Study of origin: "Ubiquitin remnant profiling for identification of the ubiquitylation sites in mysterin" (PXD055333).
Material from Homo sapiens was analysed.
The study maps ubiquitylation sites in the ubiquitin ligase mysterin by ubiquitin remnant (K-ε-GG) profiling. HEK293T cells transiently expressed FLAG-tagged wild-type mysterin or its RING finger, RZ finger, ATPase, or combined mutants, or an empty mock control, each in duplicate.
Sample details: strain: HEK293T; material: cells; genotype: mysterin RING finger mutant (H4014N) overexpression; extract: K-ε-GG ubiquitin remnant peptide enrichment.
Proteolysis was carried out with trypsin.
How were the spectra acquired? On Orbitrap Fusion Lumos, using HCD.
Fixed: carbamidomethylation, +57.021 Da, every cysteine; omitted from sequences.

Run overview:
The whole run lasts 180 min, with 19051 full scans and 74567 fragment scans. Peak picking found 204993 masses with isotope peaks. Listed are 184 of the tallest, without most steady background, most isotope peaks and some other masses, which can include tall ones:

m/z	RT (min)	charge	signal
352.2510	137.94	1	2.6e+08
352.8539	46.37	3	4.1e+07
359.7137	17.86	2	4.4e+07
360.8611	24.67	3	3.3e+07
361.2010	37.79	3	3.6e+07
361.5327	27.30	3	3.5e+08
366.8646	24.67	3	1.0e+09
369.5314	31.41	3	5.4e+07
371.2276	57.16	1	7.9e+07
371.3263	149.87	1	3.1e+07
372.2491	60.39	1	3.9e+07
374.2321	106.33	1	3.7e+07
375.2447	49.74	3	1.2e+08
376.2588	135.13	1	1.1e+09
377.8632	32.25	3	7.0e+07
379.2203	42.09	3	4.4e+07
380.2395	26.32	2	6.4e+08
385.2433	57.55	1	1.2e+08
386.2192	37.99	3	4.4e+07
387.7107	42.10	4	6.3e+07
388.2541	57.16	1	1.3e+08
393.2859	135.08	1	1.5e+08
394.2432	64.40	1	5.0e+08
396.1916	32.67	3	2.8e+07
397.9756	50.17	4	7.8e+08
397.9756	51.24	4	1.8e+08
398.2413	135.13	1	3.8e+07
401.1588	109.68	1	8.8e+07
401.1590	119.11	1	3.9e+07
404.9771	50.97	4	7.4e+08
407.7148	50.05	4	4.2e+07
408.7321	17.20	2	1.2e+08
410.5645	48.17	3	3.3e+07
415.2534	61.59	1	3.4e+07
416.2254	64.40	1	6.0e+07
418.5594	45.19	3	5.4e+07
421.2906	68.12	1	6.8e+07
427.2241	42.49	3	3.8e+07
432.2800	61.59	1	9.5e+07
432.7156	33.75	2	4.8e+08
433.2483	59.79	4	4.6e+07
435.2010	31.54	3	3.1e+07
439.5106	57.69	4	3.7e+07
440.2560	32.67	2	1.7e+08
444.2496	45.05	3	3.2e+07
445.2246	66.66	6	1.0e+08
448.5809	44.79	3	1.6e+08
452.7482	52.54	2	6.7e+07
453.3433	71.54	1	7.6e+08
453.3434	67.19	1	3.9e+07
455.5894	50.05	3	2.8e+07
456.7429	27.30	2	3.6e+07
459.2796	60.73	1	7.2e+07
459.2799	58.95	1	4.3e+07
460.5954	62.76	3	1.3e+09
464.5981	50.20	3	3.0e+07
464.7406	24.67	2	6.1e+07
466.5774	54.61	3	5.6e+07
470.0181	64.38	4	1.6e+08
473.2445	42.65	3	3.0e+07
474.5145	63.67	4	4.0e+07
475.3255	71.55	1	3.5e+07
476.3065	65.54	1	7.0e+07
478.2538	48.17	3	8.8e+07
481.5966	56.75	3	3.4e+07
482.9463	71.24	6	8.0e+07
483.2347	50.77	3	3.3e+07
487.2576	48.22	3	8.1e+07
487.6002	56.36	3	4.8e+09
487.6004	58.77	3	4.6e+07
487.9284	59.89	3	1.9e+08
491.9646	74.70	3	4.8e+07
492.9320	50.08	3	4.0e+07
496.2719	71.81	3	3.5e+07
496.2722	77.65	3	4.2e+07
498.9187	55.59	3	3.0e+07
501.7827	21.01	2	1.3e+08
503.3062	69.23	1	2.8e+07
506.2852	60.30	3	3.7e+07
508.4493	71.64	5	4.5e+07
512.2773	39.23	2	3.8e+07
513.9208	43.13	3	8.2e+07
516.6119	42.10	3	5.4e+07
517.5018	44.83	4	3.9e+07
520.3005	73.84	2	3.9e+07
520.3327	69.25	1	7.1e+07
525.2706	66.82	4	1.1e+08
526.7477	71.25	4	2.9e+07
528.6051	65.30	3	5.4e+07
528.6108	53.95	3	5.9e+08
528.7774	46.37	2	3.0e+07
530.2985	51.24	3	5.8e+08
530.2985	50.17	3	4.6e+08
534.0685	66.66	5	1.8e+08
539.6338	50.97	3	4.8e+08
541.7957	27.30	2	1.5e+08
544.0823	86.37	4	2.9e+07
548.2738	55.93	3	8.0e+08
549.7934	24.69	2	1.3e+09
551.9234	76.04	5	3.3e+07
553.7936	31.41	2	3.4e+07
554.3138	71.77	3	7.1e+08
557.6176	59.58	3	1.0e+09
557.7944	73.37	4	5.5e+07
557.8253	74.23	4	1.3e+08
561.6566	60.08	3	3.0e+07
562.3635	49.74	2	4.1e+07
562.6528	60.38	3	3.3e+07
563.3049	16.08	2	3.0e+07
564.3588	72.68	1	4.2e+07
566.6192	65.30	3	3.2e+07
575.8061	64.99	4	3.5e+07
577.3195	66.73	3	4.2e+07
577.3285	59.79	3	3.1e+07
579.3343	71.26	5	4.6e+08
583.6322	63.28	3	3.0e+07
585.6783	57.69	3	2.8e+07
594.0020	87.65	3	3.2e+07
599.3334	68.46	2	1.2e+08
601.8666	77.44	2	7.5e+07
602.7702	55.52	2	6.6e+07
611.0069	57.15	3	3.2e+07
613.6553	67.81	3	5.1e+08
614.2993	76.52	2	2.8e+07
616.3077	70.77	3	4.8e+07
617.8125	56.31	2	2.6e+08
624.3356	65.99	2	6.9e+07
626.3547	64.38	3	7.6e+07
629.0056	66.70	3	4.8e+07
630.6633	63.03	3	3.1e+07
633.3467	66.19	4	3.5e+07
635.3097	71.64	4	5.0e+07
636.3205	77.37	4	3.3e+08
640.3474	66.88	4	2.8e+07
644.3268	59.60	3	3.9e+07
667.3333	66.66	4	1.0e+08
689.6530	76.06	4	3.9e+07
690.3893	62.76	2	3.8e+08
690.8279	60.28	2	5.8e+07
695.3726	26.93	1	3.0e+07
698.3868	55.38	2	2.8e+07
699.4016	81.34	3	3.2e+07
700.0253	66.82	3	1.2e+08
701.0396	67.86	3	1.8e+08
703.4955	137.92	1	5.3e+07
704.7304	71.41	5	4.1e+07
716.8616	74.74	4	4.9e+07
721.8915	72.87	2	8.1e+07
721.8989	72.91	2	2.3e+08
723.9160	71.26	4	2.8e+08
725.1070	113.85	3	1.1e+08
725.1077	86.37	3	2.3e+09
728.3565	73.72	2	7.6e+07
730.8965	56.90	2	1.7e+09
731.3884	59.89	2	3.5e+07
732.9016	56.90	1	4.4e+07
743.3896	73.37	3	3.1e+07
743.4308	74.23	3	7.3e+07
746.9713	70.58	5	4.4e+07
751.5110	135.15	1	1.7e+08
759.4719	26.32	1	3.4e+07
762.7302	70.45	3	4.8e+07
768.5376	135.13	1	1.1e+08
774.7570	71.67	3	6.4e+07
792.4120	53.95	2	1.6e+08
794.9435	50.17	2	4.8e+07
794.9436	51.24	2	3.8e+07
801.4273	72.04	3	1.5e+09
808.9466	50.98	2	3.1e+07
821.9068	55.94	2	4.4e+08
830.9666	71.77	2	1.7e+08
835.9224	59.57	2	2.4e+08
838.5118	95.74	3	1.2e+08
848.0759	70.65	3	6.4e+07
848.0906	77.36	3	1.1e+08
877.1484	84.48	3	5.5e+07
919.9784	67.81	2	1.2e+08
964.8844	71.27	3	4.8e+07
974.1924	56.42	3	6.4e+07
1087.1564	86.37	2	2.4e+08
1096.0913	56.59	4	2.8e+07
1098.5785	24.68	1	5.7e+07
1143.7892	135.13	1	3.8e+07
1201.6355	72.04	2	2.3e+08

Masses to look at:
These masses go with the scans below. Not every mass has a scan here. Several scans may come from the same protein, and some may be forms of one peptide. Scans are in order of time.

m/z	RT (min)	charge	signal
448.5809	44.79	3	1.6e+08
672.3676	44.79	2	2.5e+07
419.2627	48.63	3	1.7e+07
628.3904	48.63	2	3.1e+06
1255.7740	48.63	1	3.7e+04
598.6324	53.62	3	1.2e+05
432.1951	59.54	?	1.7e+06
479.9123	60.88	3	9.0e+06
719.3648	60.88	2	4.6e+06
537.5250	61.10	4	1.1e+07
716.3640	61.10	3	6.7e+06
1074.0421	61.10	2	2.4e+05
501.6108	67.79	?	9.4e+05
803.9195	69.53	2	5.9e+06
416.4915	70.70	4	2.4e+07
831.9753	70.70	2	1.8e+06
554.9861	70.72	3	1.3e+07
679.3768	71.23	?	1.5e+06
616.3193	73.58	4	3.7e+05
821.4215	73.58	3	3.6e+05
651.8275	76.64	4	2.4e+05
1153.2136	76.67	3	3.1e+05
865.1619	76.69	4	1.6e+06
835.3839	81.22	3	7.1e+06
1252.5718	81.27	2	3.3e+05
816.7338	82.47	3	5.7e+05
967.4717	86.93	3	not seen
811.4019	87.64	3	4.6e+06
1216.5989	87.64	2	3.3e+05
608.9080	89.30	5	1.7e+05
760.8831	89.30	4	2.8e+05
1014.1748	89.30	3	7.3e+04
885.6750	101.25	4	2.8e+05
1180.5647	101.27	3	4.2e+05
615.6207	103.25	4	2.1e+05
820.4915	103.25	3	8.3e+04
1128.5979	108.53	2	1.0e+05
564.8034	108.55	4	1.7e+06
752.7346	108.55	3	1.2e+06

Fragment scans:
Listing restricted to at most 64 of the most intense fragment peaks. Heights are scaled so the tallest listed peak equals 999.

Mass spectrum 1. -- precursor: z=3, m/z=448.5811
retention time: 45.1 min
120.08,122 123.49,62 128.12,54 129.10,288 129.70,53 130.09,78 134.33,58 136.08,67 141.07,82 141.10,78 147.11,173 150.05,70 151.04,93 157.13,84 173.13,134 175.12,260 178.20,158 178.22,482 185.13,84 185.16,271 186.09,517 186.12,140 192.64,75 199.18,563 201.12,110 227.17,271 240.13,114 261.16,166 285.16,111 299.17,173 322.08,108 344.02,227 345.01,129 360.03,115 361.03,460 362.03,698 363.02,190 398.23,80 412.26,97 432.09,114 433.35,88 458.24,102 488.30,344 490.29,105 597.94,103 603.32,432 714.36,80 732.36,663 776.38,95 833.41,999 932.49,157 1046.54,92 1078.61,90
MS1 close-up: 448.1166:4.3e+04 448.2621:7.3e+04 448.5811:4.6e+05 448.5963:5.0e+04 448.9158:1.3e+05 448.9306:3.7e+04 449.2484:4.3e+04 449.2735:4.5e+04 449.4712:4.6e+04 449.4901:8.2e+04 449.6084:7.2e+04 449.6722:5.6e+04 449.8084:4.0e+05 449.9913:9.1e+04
Potential peptides: {"ILANVTEDAK[GG]R": "99%"}
Peak labels:
175.12 y1
199.18 a2
227.17 b2
285.16 ANV internal
299.17 LAN internal
412.26 b4
458.24 y7-NH3^2
488.30 y3
603.32 y4
714.36 y5-H2O
732.36 y5
833.41 y6
932.49 y7
1046.54 y8

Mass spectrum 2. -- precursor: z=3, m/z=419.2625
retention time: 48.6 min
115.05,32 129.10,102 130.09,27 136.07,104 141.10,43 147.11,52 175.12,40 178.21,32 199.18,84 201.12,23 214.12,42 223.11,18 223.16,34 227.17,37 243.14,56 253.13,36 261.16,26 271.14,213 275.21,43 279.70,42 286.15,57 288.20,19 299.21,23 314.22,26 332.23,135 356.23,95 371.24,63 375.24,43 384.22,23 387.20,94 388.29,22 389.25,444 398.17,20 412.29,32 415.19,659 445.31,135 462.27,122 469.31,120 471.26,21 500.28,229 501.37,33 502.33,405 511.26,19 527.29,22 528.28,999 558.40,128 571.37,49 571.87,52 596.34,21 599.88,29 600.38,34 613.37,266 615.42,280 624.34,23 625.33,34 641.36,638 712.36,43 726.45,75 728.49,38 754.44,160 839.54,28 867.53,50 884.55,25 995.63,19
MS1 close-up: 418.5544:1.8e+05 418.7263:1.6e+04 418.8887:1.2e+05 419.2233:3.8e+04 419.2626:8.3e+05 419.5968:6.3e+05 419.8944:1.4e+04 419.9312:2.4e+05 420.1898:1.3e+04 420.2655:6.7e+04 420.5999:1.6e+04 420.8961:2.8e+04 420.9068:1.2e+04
Potential peptides: {"REELLLLK[GG]K": "99%"}
Peak labels:
129.10 y1-H2O
130.09 y1-NH3
147.11 y1
199.18 LL-CO internal
227.17 LL internal
286.15 b2
356.23 LK[GG] internal
371.24 y2-H2O
387.20 a3
389.25 y2
398.17 b3-NH3
415.19 b3
469.31 LLK[GG] internal
500.28 a4
502.33 y3
528.28 b4
613.37 a5
615.42 y4
624.34 b5-NH3
641.36 b5
726.45 a6
728.49 y5
754.44 b6
839.54 a7
867.53 b7

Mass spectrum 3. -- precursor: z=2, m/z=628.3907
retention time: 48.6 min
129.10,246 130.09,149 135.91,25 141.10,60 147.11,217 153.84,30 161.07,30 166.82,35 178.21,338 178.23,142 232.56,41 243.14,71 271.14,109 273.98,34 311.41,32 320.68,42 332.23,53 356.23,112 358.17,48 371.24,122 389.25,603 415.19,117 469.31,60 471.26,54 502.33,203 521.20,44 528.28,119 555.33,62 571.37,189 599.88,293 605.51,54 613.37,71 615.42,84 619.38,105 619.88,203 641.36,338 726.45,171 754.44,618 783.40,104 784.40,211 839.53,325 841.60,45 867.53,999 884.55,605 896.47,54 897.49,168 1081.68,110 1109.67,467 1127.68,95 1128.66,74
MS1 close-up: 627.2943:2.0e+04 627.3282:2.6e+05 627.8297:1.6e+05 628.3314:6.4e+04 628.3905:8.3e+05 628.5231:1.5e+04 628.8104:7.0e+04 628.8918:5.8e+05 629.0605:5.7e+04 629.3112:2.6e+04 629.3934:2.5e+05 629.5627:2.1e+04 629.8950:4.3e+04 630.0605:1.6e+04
The same neutral mass as scan 2, in a different charge state and at about the same time. The peaks in common include that scan's b4, b5, b6, b7, y1, y2, y3 and y4.
Potential peptides: {"REELLLLK[GG]K": "99%"}
Peak labels:
129.10 y1-H2O
130.09 y1-NH3
147.11 y1
356.23 LK[GG] internal
371.24 y2-H2O
389.25 y2
415.19 b3
502.33 y3
528.28 b4
555.33 b8^2
613.37 a5
615.42 y4
619.38 prec-H2O^2
619.88 prec-NH3^2
641.36 b5
726.45 a6
754.44 b6
839.53 a7
867.53 b7
1081.68 a8
1109.67 b8

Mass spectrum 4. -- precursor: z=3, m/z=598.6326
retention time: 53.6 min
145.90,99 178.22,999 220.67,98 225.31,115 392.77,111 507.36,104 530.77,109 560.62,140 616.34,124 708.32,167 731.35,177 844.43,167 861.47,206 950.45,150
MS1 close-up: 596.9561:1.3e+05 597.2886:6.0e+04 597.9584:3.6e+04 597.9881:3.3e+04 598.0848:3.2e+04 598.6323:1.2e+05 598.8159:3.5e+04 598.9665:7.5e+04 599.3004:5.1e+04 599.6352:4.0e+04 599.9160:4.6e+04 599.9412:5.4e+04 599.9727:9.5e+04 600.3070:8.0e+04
Potential peptides: {"RCVDSLLK[GG]MCGNVK": "60%"}
Peak labels:
708.32 y6
731.35 b6
844.43 b7
950.45 y7

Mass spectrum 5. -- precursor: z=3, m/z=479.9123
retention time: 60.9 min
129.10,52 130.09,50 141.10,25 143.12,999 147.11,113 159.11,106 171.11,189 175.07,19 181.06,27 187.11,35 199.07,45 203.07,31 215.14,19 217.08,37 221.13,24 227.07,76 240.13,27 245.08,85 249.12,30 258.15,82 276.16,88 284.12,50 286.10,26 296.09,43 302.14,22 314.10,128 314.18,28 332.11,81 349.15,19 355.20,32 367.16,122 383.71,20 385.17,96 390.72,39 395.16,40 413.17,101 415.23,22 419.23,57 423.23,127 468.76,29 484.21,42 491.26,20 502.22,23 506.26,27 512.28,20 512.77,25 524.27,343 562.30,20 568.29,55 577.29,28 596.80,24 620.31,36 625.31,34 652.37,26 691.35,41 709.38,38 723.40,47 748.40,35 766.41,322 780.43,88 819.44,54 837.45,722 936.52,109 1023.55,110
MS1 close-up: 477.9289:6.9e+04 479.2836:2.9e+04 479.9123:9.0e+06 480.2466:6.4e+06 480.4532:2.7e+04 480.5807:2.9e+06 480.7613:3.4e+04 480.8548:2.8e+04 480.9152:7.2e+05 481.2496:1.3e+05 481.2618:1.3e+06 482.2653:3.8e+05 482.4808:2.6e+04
Potential peptides: {"GLEDSVAK[GG]TFEK": "99%"}
Peak labels:
129.10 y1-H2O
130.09 y1-NH3
143.12 a2
147.11 y1
159.11 SV-CO internal
171.11 b2
175.07 DS-CO internal
187.11 SV internal
203.07 DS internal
217.08 ED-CO internal
221.13 TF-CO internal
227.07 ED-H2O internal
245.08 ED internal
249.12 TF internal
258.15 y2-H2O
276.16 y2
284.12 DSV-H2O internal
302.14 DSV internal
314.10 EDS-H2O internal
314.18 AK[GG] internal
332.11 EDS internal
383.71 y5^2
415.23 AK[GG]T internal
419.23 y6^2
423.23 y3
468.76 y7^2
484.21 b5-H2O
491.26 K[GG]TF internal
502.22 b5
506.26 y4-H2O
512.28 y8^2
524.27 y4
562.30 AK[GG]TF internal
620.31 K[GG]TFE internal
625.31 y10-H2O^2
748.40 y5-H2O
766.41 y5
819.44 y6-H2O
837.45 y6
936.52 y7
1023.55 y8

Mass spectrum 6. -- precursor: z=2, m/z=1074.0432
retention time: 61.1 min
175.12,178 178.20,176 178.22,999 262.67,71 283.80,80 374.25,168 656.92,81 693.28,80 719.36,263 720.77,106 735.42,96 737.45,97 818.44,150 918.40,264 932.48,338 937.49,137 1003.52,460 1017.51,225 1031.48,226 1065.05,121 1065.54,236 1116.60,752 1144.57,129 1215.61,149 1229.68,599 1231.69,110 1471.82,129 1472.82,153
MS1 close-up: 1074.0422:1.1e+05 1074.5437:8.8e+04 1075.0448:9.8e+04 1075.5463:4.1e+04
Potential peptides: {"LCGTDEK[GG]ILANVTEDAKR": "99%"}
Peak labels:
175.12 y1
374.25 y3
719.36 y6
818.44 y7
918.40 b7
932.48 y8
937.49 y16^2
1003.52 y9
1017.51 y17^2
1031.48 b8
1065.05 prec-H2O^2
1065.54 prec-NH3^2
1116.60 y10
1144.57 b9
1215.61 b10
1229.68 y11
1471.82 y12
1472.82 y12 13C

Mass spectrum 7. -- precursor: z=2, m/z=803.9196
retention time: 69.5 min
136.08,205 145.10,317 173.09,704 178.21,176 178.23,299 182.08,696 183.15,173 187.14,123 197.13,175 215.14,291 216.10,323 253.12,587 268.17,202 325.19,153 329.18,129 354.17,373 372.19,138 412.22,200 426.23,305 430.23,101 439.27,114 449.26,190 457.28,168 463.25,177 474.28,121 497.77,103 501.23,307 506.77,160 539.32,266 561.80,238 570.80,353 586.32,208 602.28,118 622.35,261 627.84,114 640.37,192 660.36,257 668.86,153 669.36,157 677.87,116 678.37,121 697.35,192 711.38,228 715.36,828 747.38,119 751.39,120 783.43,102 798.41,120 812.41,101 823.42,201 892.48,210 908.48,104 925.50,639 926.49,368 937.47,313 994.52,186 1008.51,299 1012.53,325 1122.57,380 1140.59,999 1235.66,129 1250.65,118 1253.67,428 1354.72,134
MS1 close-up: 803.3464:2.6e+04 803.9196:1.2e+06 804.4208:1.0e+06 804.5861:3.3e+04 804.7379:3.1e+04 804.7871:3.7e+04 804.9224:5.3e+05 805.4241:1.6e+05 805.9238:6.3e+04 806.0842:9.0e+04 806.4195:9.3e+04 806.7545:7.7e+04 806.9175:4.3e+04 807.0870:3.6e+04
Potential peptides: {"LTK[GG]EEPLSQITAY": "99%"}
Peak labels:
136.08 imm. Y
145.10 TA-CO internal
173.09 TA internal
182.08 y1
187.14 a2
197.13 b2-H2O
215.14 b2
216.10 SQ internal
253.12 y2
329.18 LSQ internal
354.17 y3
372.19 K[GG]E internal
426.23 PLSQ internal
430.23 SQIT internal
439.27 b3-H2O
457.28 b3
463.25 b7^2
497.77 b8-H2O^2
501.23 K[GG]EE internal
506.77 b8^2
539.32 PLSQI internal
561.80 b9-H2O^2
570.80 b9^2
586.32 b4
602.28 TK[GG]EE internal
640.37 PLSQIT internal
668.86 b11-H2O^2
669.36 b11-H2O^2 13C
677.87 b11^2
678.37 b11^2 13C
697.35 b5-H2O
715.36 b5
747.38 y12^2
812.41 b6
892.48 y8
908.48 b7-NH3
925.50 b7
994.52 b8-H2O
1012.53 b8
1122.57 b9-H2O
1140.59 b9
1235.66 b10-H2O
1253.67 b10
1354.72 b11

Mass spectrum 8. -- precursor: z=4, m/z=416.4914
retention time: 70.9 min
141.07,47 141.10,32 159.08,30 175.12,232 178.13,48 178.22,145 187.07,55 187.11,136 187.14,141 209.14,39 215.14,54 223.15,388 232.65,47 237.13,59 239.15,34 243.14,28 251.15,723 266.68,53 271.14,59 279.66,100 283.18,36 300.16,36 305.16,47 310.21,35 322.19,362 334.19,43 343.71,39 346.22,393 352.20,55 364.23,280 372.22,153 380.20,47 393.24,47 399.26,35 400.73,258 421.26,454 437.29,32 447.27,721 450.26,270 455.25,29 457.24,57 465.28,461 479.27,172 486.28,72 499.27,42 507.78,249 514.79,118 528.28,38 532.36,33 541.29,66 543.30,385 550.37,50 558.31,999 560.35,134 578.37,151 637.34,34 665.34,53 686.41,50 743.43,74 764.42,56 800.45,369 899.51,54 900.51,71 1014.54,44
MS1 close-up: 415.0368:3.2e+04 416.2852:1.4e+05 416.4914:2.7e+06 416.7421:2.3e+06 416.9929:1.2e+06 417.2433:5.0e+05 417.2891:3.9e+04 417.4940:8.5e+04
Potential peptides: {"HLLTLADVK[GG]HVFR": "99%"}
Peak labels:
159.08 AD-CO internal
175.12 y1
187.07 AD internal
187.14 LT-CO internal
209.14 HV-CO internal
215.14 LT internal
223.15 a2
237.13 HV internal
251.15 b2
279.66 y4^2
300.16 LAD internal
305.16 y2-NH3
322.19 y2
346.22 b3-H2O
364.23 b3
380.20 K[GG]H internal
399.26 LTLA internal
400.73 y5^2
421.26 y3
437.29 a4
447.27 b4-H2O
450.26 y6^2
457.24 DVK[GG] internal
465.28 b4
507.78 y7^2
528.28 ADVK[GG] internal
541.29 y4-NH3
543.30 y8^2
550.37 a5
558.31 y4
578.37 b5
800.45 y5
899.51 y6
1014.54 y7

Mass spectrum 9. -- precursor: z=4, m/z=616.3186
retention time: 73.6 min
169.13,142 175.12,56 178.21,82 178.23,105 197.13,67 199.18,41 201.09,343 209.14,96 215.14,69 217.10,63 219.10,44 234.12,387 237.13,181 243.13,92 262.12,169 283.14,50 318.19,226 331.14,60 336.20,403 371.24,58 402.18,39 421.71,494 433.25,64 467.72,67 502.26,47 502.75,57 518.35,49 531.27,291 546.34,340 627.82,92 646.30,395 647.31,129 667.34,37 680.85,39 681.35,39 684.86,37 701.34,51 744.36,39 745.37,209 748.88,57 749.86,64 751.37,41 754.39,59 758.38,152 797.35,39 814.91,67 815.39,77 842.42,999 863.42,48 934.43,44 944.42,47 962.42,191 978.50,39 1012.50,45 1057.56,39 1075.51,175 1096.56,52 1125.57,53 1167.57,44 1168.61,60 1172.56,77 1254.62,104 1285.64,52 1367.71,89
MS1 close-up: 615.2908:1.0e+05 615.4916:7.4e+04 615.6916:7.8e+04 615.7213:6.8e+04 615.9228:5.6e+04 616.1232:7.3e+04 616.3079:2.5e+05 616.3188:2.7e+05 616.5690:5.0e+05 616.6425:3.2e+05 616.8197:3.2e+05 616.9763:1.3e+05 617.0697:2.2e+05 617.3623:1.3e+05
Potential peptides: {"HVVPLPDGK[GG]STDFLPVDCPVR": "99%"}
Peak labels:
169.13 VP-CO internal
175.12 y1
197.13 VP internal
209.14 a2
237.13 b2
318.19 b3-H2O
336.20 b3
371.24 y3
421.71 y7^2
433.25 b4
518.35 a5
531.27 y4
546.34 b5
646.30 y5
680.85 b12^2
681.35 b12^2 13C
745.37 y6
754.39 b13^2
842.42 y7
1057.56 b9

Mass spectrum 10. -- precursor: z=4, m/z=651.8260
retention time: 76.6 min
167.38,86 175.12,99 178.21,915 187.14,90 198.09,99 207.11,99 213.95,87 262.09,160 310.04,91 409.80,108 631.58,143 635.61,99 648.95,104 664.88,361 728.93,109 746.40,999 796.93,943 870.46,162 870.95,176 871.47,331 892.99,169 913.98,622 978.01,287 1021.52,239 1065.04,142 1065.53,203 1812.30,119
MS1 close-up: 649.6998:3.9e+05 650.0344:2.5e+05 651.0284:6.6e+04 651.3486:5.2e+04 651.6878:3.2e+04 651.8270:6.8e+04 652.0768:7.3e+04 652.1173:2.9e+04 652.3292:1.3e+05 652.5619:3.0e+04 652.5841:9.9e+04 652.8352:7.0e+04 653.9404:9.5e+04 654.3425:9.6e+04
Potential peptides: {"NM[Oxidation]LTSSGASFTYVK[GG]EIEVWRR": "99%"}
Peak labels:
175.12 y1
198.09 b2-CH4SO
262.09 b2
664.88 y9^2
746.40 y10^2
796.93 y11^2
870.46 y12^2
913.98 y13^2
978.01 y15^2
1021.52 y16^2
1065.04 y17^2
1065.53 y17^2 13C

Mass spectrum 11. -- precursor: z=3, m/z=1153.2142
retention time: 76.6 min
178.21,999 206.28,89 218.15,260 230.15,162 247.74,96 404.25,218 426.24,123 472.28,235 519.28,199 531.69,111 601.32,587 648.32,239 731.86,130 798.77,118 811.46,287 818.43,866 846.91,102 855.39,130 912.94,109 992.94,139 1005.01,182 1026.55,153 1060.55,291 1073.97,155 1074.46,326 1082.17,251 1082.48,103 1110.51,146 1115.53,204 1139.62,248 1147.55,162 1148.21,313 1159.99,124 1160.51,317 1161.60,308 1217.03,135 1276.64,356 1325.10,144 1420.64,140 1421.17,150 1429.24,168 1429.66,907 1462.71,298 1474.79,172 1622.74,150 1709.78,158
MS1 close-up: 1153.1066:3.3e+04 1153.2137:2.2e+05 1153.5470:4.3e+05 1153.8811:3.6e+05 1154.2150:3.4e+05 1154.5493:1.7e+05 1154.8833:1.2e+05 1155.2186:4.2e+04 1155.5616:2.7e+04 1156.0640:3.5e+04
Potential peptides: {"LTKEEPLSQITAYCNSCWDTK[GG]GLEDSVAK": "99%"}
Peak labels:
218.15 y2
230.15 TK internal
404.25 y4
472.28 b4
519.28 y5
601.32 b5
648.32 y6
731.86 y12^2
811.46 b7
818.43 y8
855.39 y14^2
1026.55 b9
1060.55 y9
1073.97 y17^2
1074.46 y17^2 13C
1082.48 b18-H2O^2
1139.62 b10
1147.55 prec-NH3^3
1159.99 y19^2
1161.60 y10
1276.64 y11
1420.64 y24-NH3^2
1462.71 y12
1474.79 b13
1622.74 y13
1709.78 y14

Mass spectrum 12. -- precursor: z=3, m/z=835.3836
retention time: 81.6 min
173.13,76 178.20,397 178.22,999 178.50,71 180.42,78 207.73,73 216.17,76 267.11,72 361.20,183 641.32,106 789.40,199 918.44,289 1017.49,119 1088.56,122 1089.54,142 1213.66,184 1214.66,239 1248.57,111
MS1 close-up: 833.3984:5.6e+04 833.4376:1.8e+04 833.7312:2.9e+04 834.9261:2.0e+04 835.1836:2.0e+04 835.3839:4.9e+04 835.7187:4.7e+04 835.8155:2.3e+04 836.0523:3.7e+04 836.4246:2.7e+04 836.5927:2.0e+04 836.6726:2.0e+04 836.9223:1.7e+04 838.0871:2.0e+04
Potential peptides: {"EK[GG]SLSPQDEQCAVEEALDWR": "90%"}
Peak labels:
361.20 y2
641.32 b5-H2O
789.40 y6
918.44 y7
1017.49 y8
1248.57 y10

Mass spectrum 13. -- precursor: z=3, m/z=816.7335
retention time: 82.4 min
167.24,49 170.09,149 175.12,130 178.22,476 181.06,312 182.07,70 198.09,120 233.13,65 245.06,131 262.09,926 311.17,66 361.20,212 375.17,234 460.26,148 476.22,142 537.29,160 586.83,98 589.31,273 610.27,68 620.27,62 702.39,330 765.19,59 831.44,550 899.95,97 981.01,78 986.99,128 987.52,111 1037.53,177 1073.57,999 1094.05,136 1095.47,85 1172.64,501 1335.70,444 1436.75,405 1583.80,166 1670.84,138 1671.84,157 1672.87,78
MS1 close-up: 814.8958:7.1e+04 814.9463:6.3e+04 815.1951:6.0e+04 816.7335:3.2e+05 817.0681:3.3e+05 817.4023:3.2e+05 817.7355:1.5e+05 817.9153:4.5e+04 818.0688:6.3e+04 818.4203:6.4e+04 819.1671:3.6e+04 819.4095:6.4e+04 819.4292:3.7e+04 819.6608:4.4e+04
Relative to scan 10, the neutral mass is about 156.10 Da lighter. The peaks in common include scan 10's b2 and y1. Shifted by that mass, divided by the ion's charge: that scan's y9^2 to 586.83 (y8^2 here), y15^2 to 899.95 (y14^2 here), y17^2 to 986.99 (y16^2 here).
Potential peptides: {"NM[Oxidation]LTSSGASFTYVK[GG]EIEVWR": "99%"}
Peak labels:
175.12 y1
198.09 b2-CH4SO
245.06 b2-NH3
262.09 b2
311.17 b3-CH4SO
361.20 y2
375.17 b3
460.26 y3
476.22 b4
537.29 y7^2
586.83 y8^2
589.31 y4
702.39 y5
831.44 y6
899.95 y14^2
986.99 y16^2
1037.53 y17^2
1073.57 y7
1094.05 y18^2
1095.47 b11-H2O
1172.64 y8
1335.70 y9
1436.75 y10
1583.80 y11
1670.84 y12
1671.84 y12 13C

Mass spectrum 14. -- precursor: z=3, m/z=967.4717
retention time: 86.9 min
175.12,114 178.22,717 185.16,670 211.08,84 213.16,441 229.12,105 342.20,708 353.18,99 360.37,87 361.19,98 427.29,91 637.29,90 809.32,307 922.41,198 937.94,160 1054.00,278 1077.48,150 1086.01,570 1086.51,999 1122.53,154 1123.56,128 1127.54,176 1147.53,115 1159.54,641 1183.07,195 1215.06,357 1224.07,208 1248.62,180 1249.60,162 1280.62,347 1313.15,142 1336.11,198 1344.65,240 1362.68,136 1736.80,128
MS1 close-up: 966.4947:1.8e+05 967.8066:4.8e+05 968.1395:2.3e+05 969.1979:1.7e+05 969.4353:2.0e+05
Potential peptides: {"LVEIQFPAEHGWK[GG]ESLLGDM[Oxidation]EWR": "90%"}
Peak labels:
175.12 y1
185.16 a2
213.16 b2
229.12 VE internal
342.20 b3
637.29 y4
809.32 y6
922.41 y7
1054.00 y17-CH4SO^2
1077.48 y17-NH3^2
1086.01 y17^2
1086.51 y17^2 13C
1122.53 y9
1123.56 b19-H2O^2
1127.54 y18-CH4SO^2
1159.54 y18^2
1215.06 y19-NH3^2
1336.11 y21-NH3^2
1344.65 y21^2
1736.80 y13

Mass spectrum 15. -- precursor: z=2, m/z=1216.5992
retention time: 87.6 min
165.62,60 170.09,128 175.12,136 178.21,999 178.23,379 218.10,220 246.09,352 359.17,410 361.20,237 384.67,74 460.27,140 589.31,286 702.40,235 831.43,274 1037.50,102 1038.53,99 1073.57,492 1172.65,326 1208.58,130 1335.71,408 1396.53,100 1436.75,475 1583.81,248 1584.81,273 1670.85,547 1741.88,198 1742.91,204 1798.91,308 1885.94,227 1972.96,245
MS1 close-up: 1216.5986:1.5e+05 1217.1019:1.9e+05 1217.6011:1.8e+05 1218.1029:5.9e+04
Compared with scan 13, the neutral mass is about 15.99 Da lighter. Recurring here: that scan's y5, y6, y7, y8, y9, y10, y11 and y12. Moved by the same mass: that scan's b2 to 246.09, b3 to 359.17.
Potential peptides: {"NMLTSSGASFTYVK[GG]EIEVWR": "99%"}
Peak labels:
175.12 y1
218.10 a2
246.09 b2
359.17 b3
361.20 y2
460.27 y3
589.31 y4
702.40 y5
831.43 y6
1037.50 y17^2
1073.57 y7
1172.65 y8
1335.71 y9
1436.75 y10
1583.81 y11
1584.81 y11 13C
1670.85 y12
1741.88 y13
1798.91 y14
1885.94 y15
1972.96 b17

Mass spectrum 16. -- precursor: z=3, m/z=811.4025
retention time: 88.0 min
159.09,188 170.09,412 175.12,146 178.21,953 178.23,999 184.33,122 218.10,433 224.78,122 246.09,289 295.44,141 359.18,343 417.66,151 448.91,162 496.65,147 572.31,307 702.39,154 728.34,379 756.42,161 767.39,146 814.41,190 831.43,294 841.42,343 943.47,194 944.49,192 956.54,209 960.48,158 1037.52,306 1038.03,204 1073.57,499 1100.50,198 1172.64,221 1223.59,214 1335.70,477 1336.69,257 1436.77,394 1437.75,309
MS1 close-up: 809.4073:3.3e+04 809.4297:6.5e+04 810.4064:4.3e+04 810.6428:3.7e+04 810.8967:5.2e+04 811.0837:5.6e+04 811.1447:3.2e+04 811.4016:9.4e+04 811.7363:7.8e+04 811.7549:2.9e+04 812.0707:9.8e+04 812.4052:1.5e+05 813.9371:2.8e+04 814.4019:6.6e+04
The same neutral mass as scan 15, in a different charge state and at about the same time. Recurring here: that scan's y1, y5, y6, y7, y8, y9, y10 and y17^2.
Potential peptides: {"NMLTSSGASFTYVK[GG]EIEVWR": "99%"}
Peak labels:
159.09 imm. W
175.12 y1
218.10 a2
246.09 b2
359.18 b3
702.39 y5
814.41 y6-NH3
831.43 y6
943.47 y15^2
1037.52 y17^2
1073.57 y7
1172.64 y8
1335.70 y9
1436.77 y10

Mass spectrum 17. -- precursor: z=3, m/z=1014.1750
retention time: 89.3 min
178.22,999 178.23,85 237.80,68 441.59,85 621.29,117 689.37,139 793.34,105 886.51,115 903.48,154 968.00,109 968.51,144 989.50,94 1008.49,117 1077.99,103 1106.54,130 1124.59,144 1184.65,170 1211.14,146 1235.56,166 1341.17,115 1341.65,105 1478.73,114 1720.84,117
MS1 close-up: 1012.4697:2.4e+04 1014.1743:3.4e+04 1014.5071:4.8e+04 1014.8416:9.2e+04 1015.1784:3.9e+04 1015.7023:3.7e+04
Potential peptides: {"RLVEIQFPAEHGWK[GG]ESLLGDMEWR": "90%"}
Peak labels:
621.29 y4
689.37 b12^2
793.34 y6
886.51 b7
903.48 b14^2
968.00 b15^2
1008.49 prec-NH3^3
1077.99 y17^2
1106.54 y9
1124.59 b18^2
1235.56 y10
1720.84 y13

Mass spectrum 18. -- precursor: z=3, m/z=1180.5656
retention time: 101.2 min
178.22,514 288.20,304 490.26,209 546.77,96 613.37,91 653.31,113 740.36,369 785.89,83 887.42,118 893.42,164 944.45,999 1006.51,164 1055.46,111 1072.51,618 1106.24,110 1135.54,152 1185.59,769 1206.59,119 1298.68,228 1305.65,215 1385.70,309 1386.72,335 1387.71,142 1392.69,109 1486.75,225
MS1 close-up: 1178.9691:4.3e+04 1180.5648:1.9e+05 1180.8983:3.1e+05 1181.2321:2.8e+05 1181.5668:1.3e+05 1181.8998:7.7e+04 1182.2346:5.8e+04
Potential peptides: {"TFEK[GG]CIIEAVSSACQSQTSILQGFSYSDLR": "99%"}
Peak labels:
288.20 y2
490.26 y4
740.36 y6
887.42 y7
893.42 b6
944.45 y8
1006.51 b7
1072.51 y9
1135.54 b8
1185.59 y10
1206.59 b9
1298.68 y11
1305.65 b10
1385.70 y12
1392.69 b11
1486.75 y13

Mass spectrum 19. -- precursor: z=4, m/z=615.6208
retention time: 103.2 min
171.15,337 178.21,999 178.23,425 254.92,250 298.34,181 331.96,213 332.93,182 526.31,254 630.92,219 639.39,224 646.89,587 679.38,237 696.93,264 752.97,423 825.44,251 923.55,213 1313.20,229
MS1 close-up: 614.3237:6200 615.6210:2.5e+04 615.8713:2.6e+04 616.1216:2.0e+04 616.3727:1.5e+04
Potential peptides: {"VVGDLLSGTILVGQLELIIK[GG]HK": "50%", "VVGDLLSGTILVGQLELIIKHK[GG]": "10%"}
Localization is not certain.
Peak labels, assuming the first:
171.15 a2
526.31 y3
639.39 y4
646.89 y10^2
752.97 y12^2
923.55 y16-NH3^2

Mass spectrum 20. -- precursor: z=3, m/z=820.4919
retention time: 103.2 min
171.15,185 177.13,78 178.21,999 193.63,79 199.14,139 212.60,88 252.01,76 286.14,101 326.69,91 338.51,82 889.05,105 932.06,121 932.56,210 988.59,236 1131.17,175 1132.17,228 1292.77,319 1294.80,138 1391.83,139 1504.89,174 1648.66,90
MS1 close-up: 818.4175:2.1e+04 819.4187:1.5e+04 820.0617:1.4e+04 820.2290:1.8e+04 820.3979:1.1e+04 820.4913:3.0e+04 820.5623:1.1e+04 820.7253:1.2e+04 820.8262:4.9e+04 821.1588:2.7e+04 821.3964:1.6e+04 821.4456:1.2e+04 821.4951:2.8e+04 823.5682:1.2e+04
Potential peptides: {"VVGDLLSGTILVGQLELIIK[GG]HK": "55%"}
Peak labels:
171.15 a2
199.14 b2
286.14 GDL internal
932.06 y16^2
932.56 y16^2 13C
988.59 y17^2
1131.17 y20^2
1292.77 y10
1391.83 y11

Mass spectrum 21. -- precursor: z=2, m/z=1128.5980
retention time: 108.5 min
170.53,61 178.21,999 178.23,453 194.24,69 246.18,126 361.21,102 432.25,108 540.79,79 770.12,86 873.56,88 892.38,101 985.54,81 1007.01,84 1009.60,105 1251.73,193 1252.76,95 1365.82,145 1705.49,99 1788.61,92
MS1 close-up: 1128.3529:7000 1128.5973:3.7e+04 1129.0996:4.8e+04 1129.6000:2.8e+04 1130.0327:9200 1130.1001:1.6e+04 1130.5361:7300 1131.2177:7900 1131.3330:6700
Potential peptides: {"TADNFN[Deamidated]DILK[GG]HLLTLADVK": "50%", "TADN[Deamidated]FNDILK[GG]HLLTLADVK": "40%"}
Peak labels, assuming the first:
246.18 y2
361.21 y3
432.25 y4
892.38 b8
1009.60 y9
1251.73 y10

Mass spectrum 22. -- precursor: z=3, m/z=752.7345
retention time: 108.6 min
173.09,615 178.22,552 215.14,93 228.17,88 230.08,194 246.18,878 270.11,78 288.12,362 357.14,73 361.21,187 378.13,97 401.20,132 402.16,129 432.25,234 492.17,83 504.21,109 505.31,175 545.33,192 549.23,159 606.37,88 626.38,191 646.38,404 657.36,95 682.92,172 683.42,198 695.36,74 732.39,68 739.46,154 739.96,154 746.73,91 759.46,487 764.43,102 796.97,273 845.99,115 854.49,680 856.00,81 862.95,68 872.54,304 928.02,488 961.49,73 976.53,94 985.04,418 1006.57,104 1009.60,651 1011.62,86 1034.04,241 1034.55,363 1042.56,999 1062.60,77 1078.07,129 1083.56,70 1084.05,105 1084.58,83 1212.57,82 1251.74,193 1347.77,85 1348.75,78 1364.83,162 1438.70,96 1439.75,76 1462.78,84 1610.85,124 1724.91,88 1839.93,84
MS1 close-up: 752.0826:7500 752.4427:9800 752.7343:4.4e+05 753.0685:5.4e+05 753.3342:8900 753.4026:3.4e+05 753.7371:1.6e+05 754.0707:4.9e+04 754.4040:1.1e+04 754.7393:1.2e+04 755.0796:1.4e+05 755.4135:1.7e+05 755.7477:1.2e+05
Potential peptides: {"TADNFN[Deamidated]DILK[GG]HLLTLADVK": "90%"}
Peak labels:
173.09 b2
215.14 LT internal
228.17 y2-H2O
230.08 DN internal
246.18 y2
270.11 b3-H2O
288.12 b3
361.21 y3
378.13 FN[Deamidated]D internal
401.20 TLAD internal
402.16 b4
432.25 y4
492.17 DNFN[Deamidated] internal
505.31 y9^2
545.33 y5
549.23 b5
606.37 ILK[GG]H internal
626.38 y10^2
646.38 y6
682.92 y11^2
683.42 y11^2 13C
739.46 y12^2
739.96 y12^2 13C
746.73 prec-H2O^3
759.46 y7
796.97 y13^2
854.49 y14^2
872.54 y8
928.02 y15^2
976.53 y16-NH3^2
985.04 y16^2
1009.60 y9
1034.04 y17-NH3^2
1034.55 y17-NH3^2 13C
1042.56 y17^2
1078.07 y18^2
1251.74 y10
1364.83 y11

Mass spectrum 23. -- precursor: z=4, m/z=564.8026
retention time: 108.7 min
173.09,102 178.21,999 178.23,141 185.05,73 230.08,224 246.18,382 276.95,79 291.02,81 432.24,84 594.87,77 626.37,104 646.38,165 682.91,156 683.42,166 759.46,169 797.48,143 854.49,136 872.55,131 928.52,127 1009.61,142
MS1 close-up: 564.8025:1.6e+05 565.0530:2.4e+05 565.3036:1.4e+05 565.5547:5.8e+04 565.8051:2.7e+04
Same neutral mass as scan 22, at another charge and at about the same time. Shared peaks include that scan's y4, y6, y7, y8, y9, y10^2, y11^2 and y14^2.
Potential peptides: {"TADNFN[Deamidated]DILK[GG]HLLTLADVK": "75%", "TADN[Deamidated]FNDILK[GG]HLLTLADVK": "10%"}
Peak labels, assuming the first:
173.09 b2
230.08 DN internal
246.18 y2
432.24 y4
626.37 y10^2
646.38 y6
682.91 y11^2
759.46 y7
854.49 y14^2
872.55 y8
1009.61 y9

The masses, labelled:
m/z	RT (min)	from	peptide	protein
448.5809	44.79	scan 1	ILANVTEDAK[GG]R	RNF213
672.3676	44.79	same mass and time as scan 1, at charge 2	ILANVTEDAK[GG]R	RNF213
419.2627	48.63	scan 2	REELLLLK[GG]K	RNF213
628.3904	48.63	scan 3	REELLLLK[GG]K	RNF213
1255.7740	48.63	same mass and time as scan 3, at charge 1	REELLLLK[GG]K	RNF213
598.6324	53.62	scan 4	RCVDSLLK[GG]MCGNVK (uncertain)	RNF213, if the peptide is right
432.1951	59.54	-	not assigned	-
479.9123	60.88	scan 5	GLEDSVAK[GG]TFEK	RNF213
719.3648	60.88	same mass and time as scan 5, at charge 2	GLEDSVAK[GG]TFEK	RNF213
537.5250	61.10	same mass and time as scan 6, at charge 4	LCGTDEK[GG]ILANVTEDAKR	RNF213
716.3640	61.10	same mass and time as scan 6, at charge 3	LCGTDEK[GG]ILANVTEDAKR	RNF213
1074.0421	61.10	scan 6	LCGTDEK[GG]ILANVTEDAKR	RNF213
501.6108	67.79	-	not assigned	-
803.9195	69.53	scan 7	LTK[GG]EEPLSQITAY	RNF213
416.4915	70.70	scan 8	HLLTLADVK[GG]HVFR	RNF213
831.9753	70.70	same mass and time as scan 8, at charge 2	HLLTLADVK[GG]HVFR	RNF213
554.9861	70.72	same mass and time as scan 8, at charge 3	HLLTLADVK[GG]HVFR	RNF213
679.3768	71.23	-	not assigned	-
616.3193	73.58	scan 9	HVVPLPDGK[GG]STDFLPVDCPVR	RNF213
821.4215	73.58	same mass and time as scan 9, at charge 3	HVVPLPDGK[GG]STDFLPVDCPVR	RNF213
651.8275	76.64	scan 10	NM[Oxidation]LTSSGASFTYVK[GG]EIEVWRR	RNF213
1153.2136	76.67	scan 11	LTKEEPLSQITAYCNSCWDTK[GG]GLEDSVAK	RNF213
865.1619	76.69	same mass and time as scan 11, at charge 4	LTKEEPLSQITAYCNSCWDTK[GG]GLEDSVAK	RNF213
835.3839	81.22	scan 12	EK[GG]SLSPQDEQCAVEEALDWR	RNF213
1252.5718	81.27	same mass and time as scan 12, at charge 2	EK[GG]SLSPQDEQCAVEEALDWR	RNF213
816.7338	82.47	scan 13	NM[Oxidation]LTSSGASFTYVK[GG]EIEVWR	RNF213
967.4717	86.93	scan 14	LVEIQFPAEHGWK[GG]ESLLGDM[Oxidation]EWR	RNF213
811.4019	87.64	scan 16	NMLTSSGASFTYVK[GG]EIEVWR	RNF213
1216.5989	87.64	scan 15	NMLTSSGASFTYVK[GG]EIEVWR	RNF213
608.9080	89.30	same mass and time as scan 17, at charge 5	RLVEIQFPAEHGWK[GG]ESLLGDMEWR	RNF213
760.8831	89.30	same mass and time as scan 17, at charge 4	RLVEIQFPAEHGWK[GG]ESLLGDMEWR	RNF213
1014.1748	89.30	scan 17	RLVEIQFPAEHGWK[GG]ESLLGDMEWR	RNF213
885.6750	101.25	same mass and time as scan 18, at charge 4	TFEK[GG]CIIEAVSSACQSQTSILQGFSYSDLR	RNF213
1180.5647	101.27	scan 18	TFEK[GG]CIIEAVSSACQSQTSILQGFSYSDLR	RNF213
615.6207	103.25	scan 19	VVGDLLSGTILVGQLELIIK[GG]HK (uncertain)	RNF213, if the peptide is right
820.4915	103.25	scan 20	VVGDLLSGTILVGQLELIIK[GG]HK (uncertain)	RNF213, if the peptide is right
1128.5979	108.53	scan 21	TADNFN[Deamidated]DILK[GG]HLLTLADVK (uncertain)	RNF213
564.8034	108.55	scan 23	TADNFN[Deamidated]DILK[GG]HLLTLADVK (uncertain)	RNF213
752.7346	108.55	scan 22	TADNFN[Deamidated]DILK[GG]HLLTLADVK	RNF213

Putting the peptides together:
- Scans 1, 2, 3, 5, 6, 7, 8, 9, 10, 11, 12, 13, 14, 15, 16, 17, 18, 21, 22 and 23: 15 peptides of E3 ubiquitin-protein ligase RNF213 (RNF213, Q63HN8). These scans cover residues 597-617, 921-1023, 1040-1080 and 1124-1152 of its 5207 residues. Scans 4, 19 and 20 may belong here too.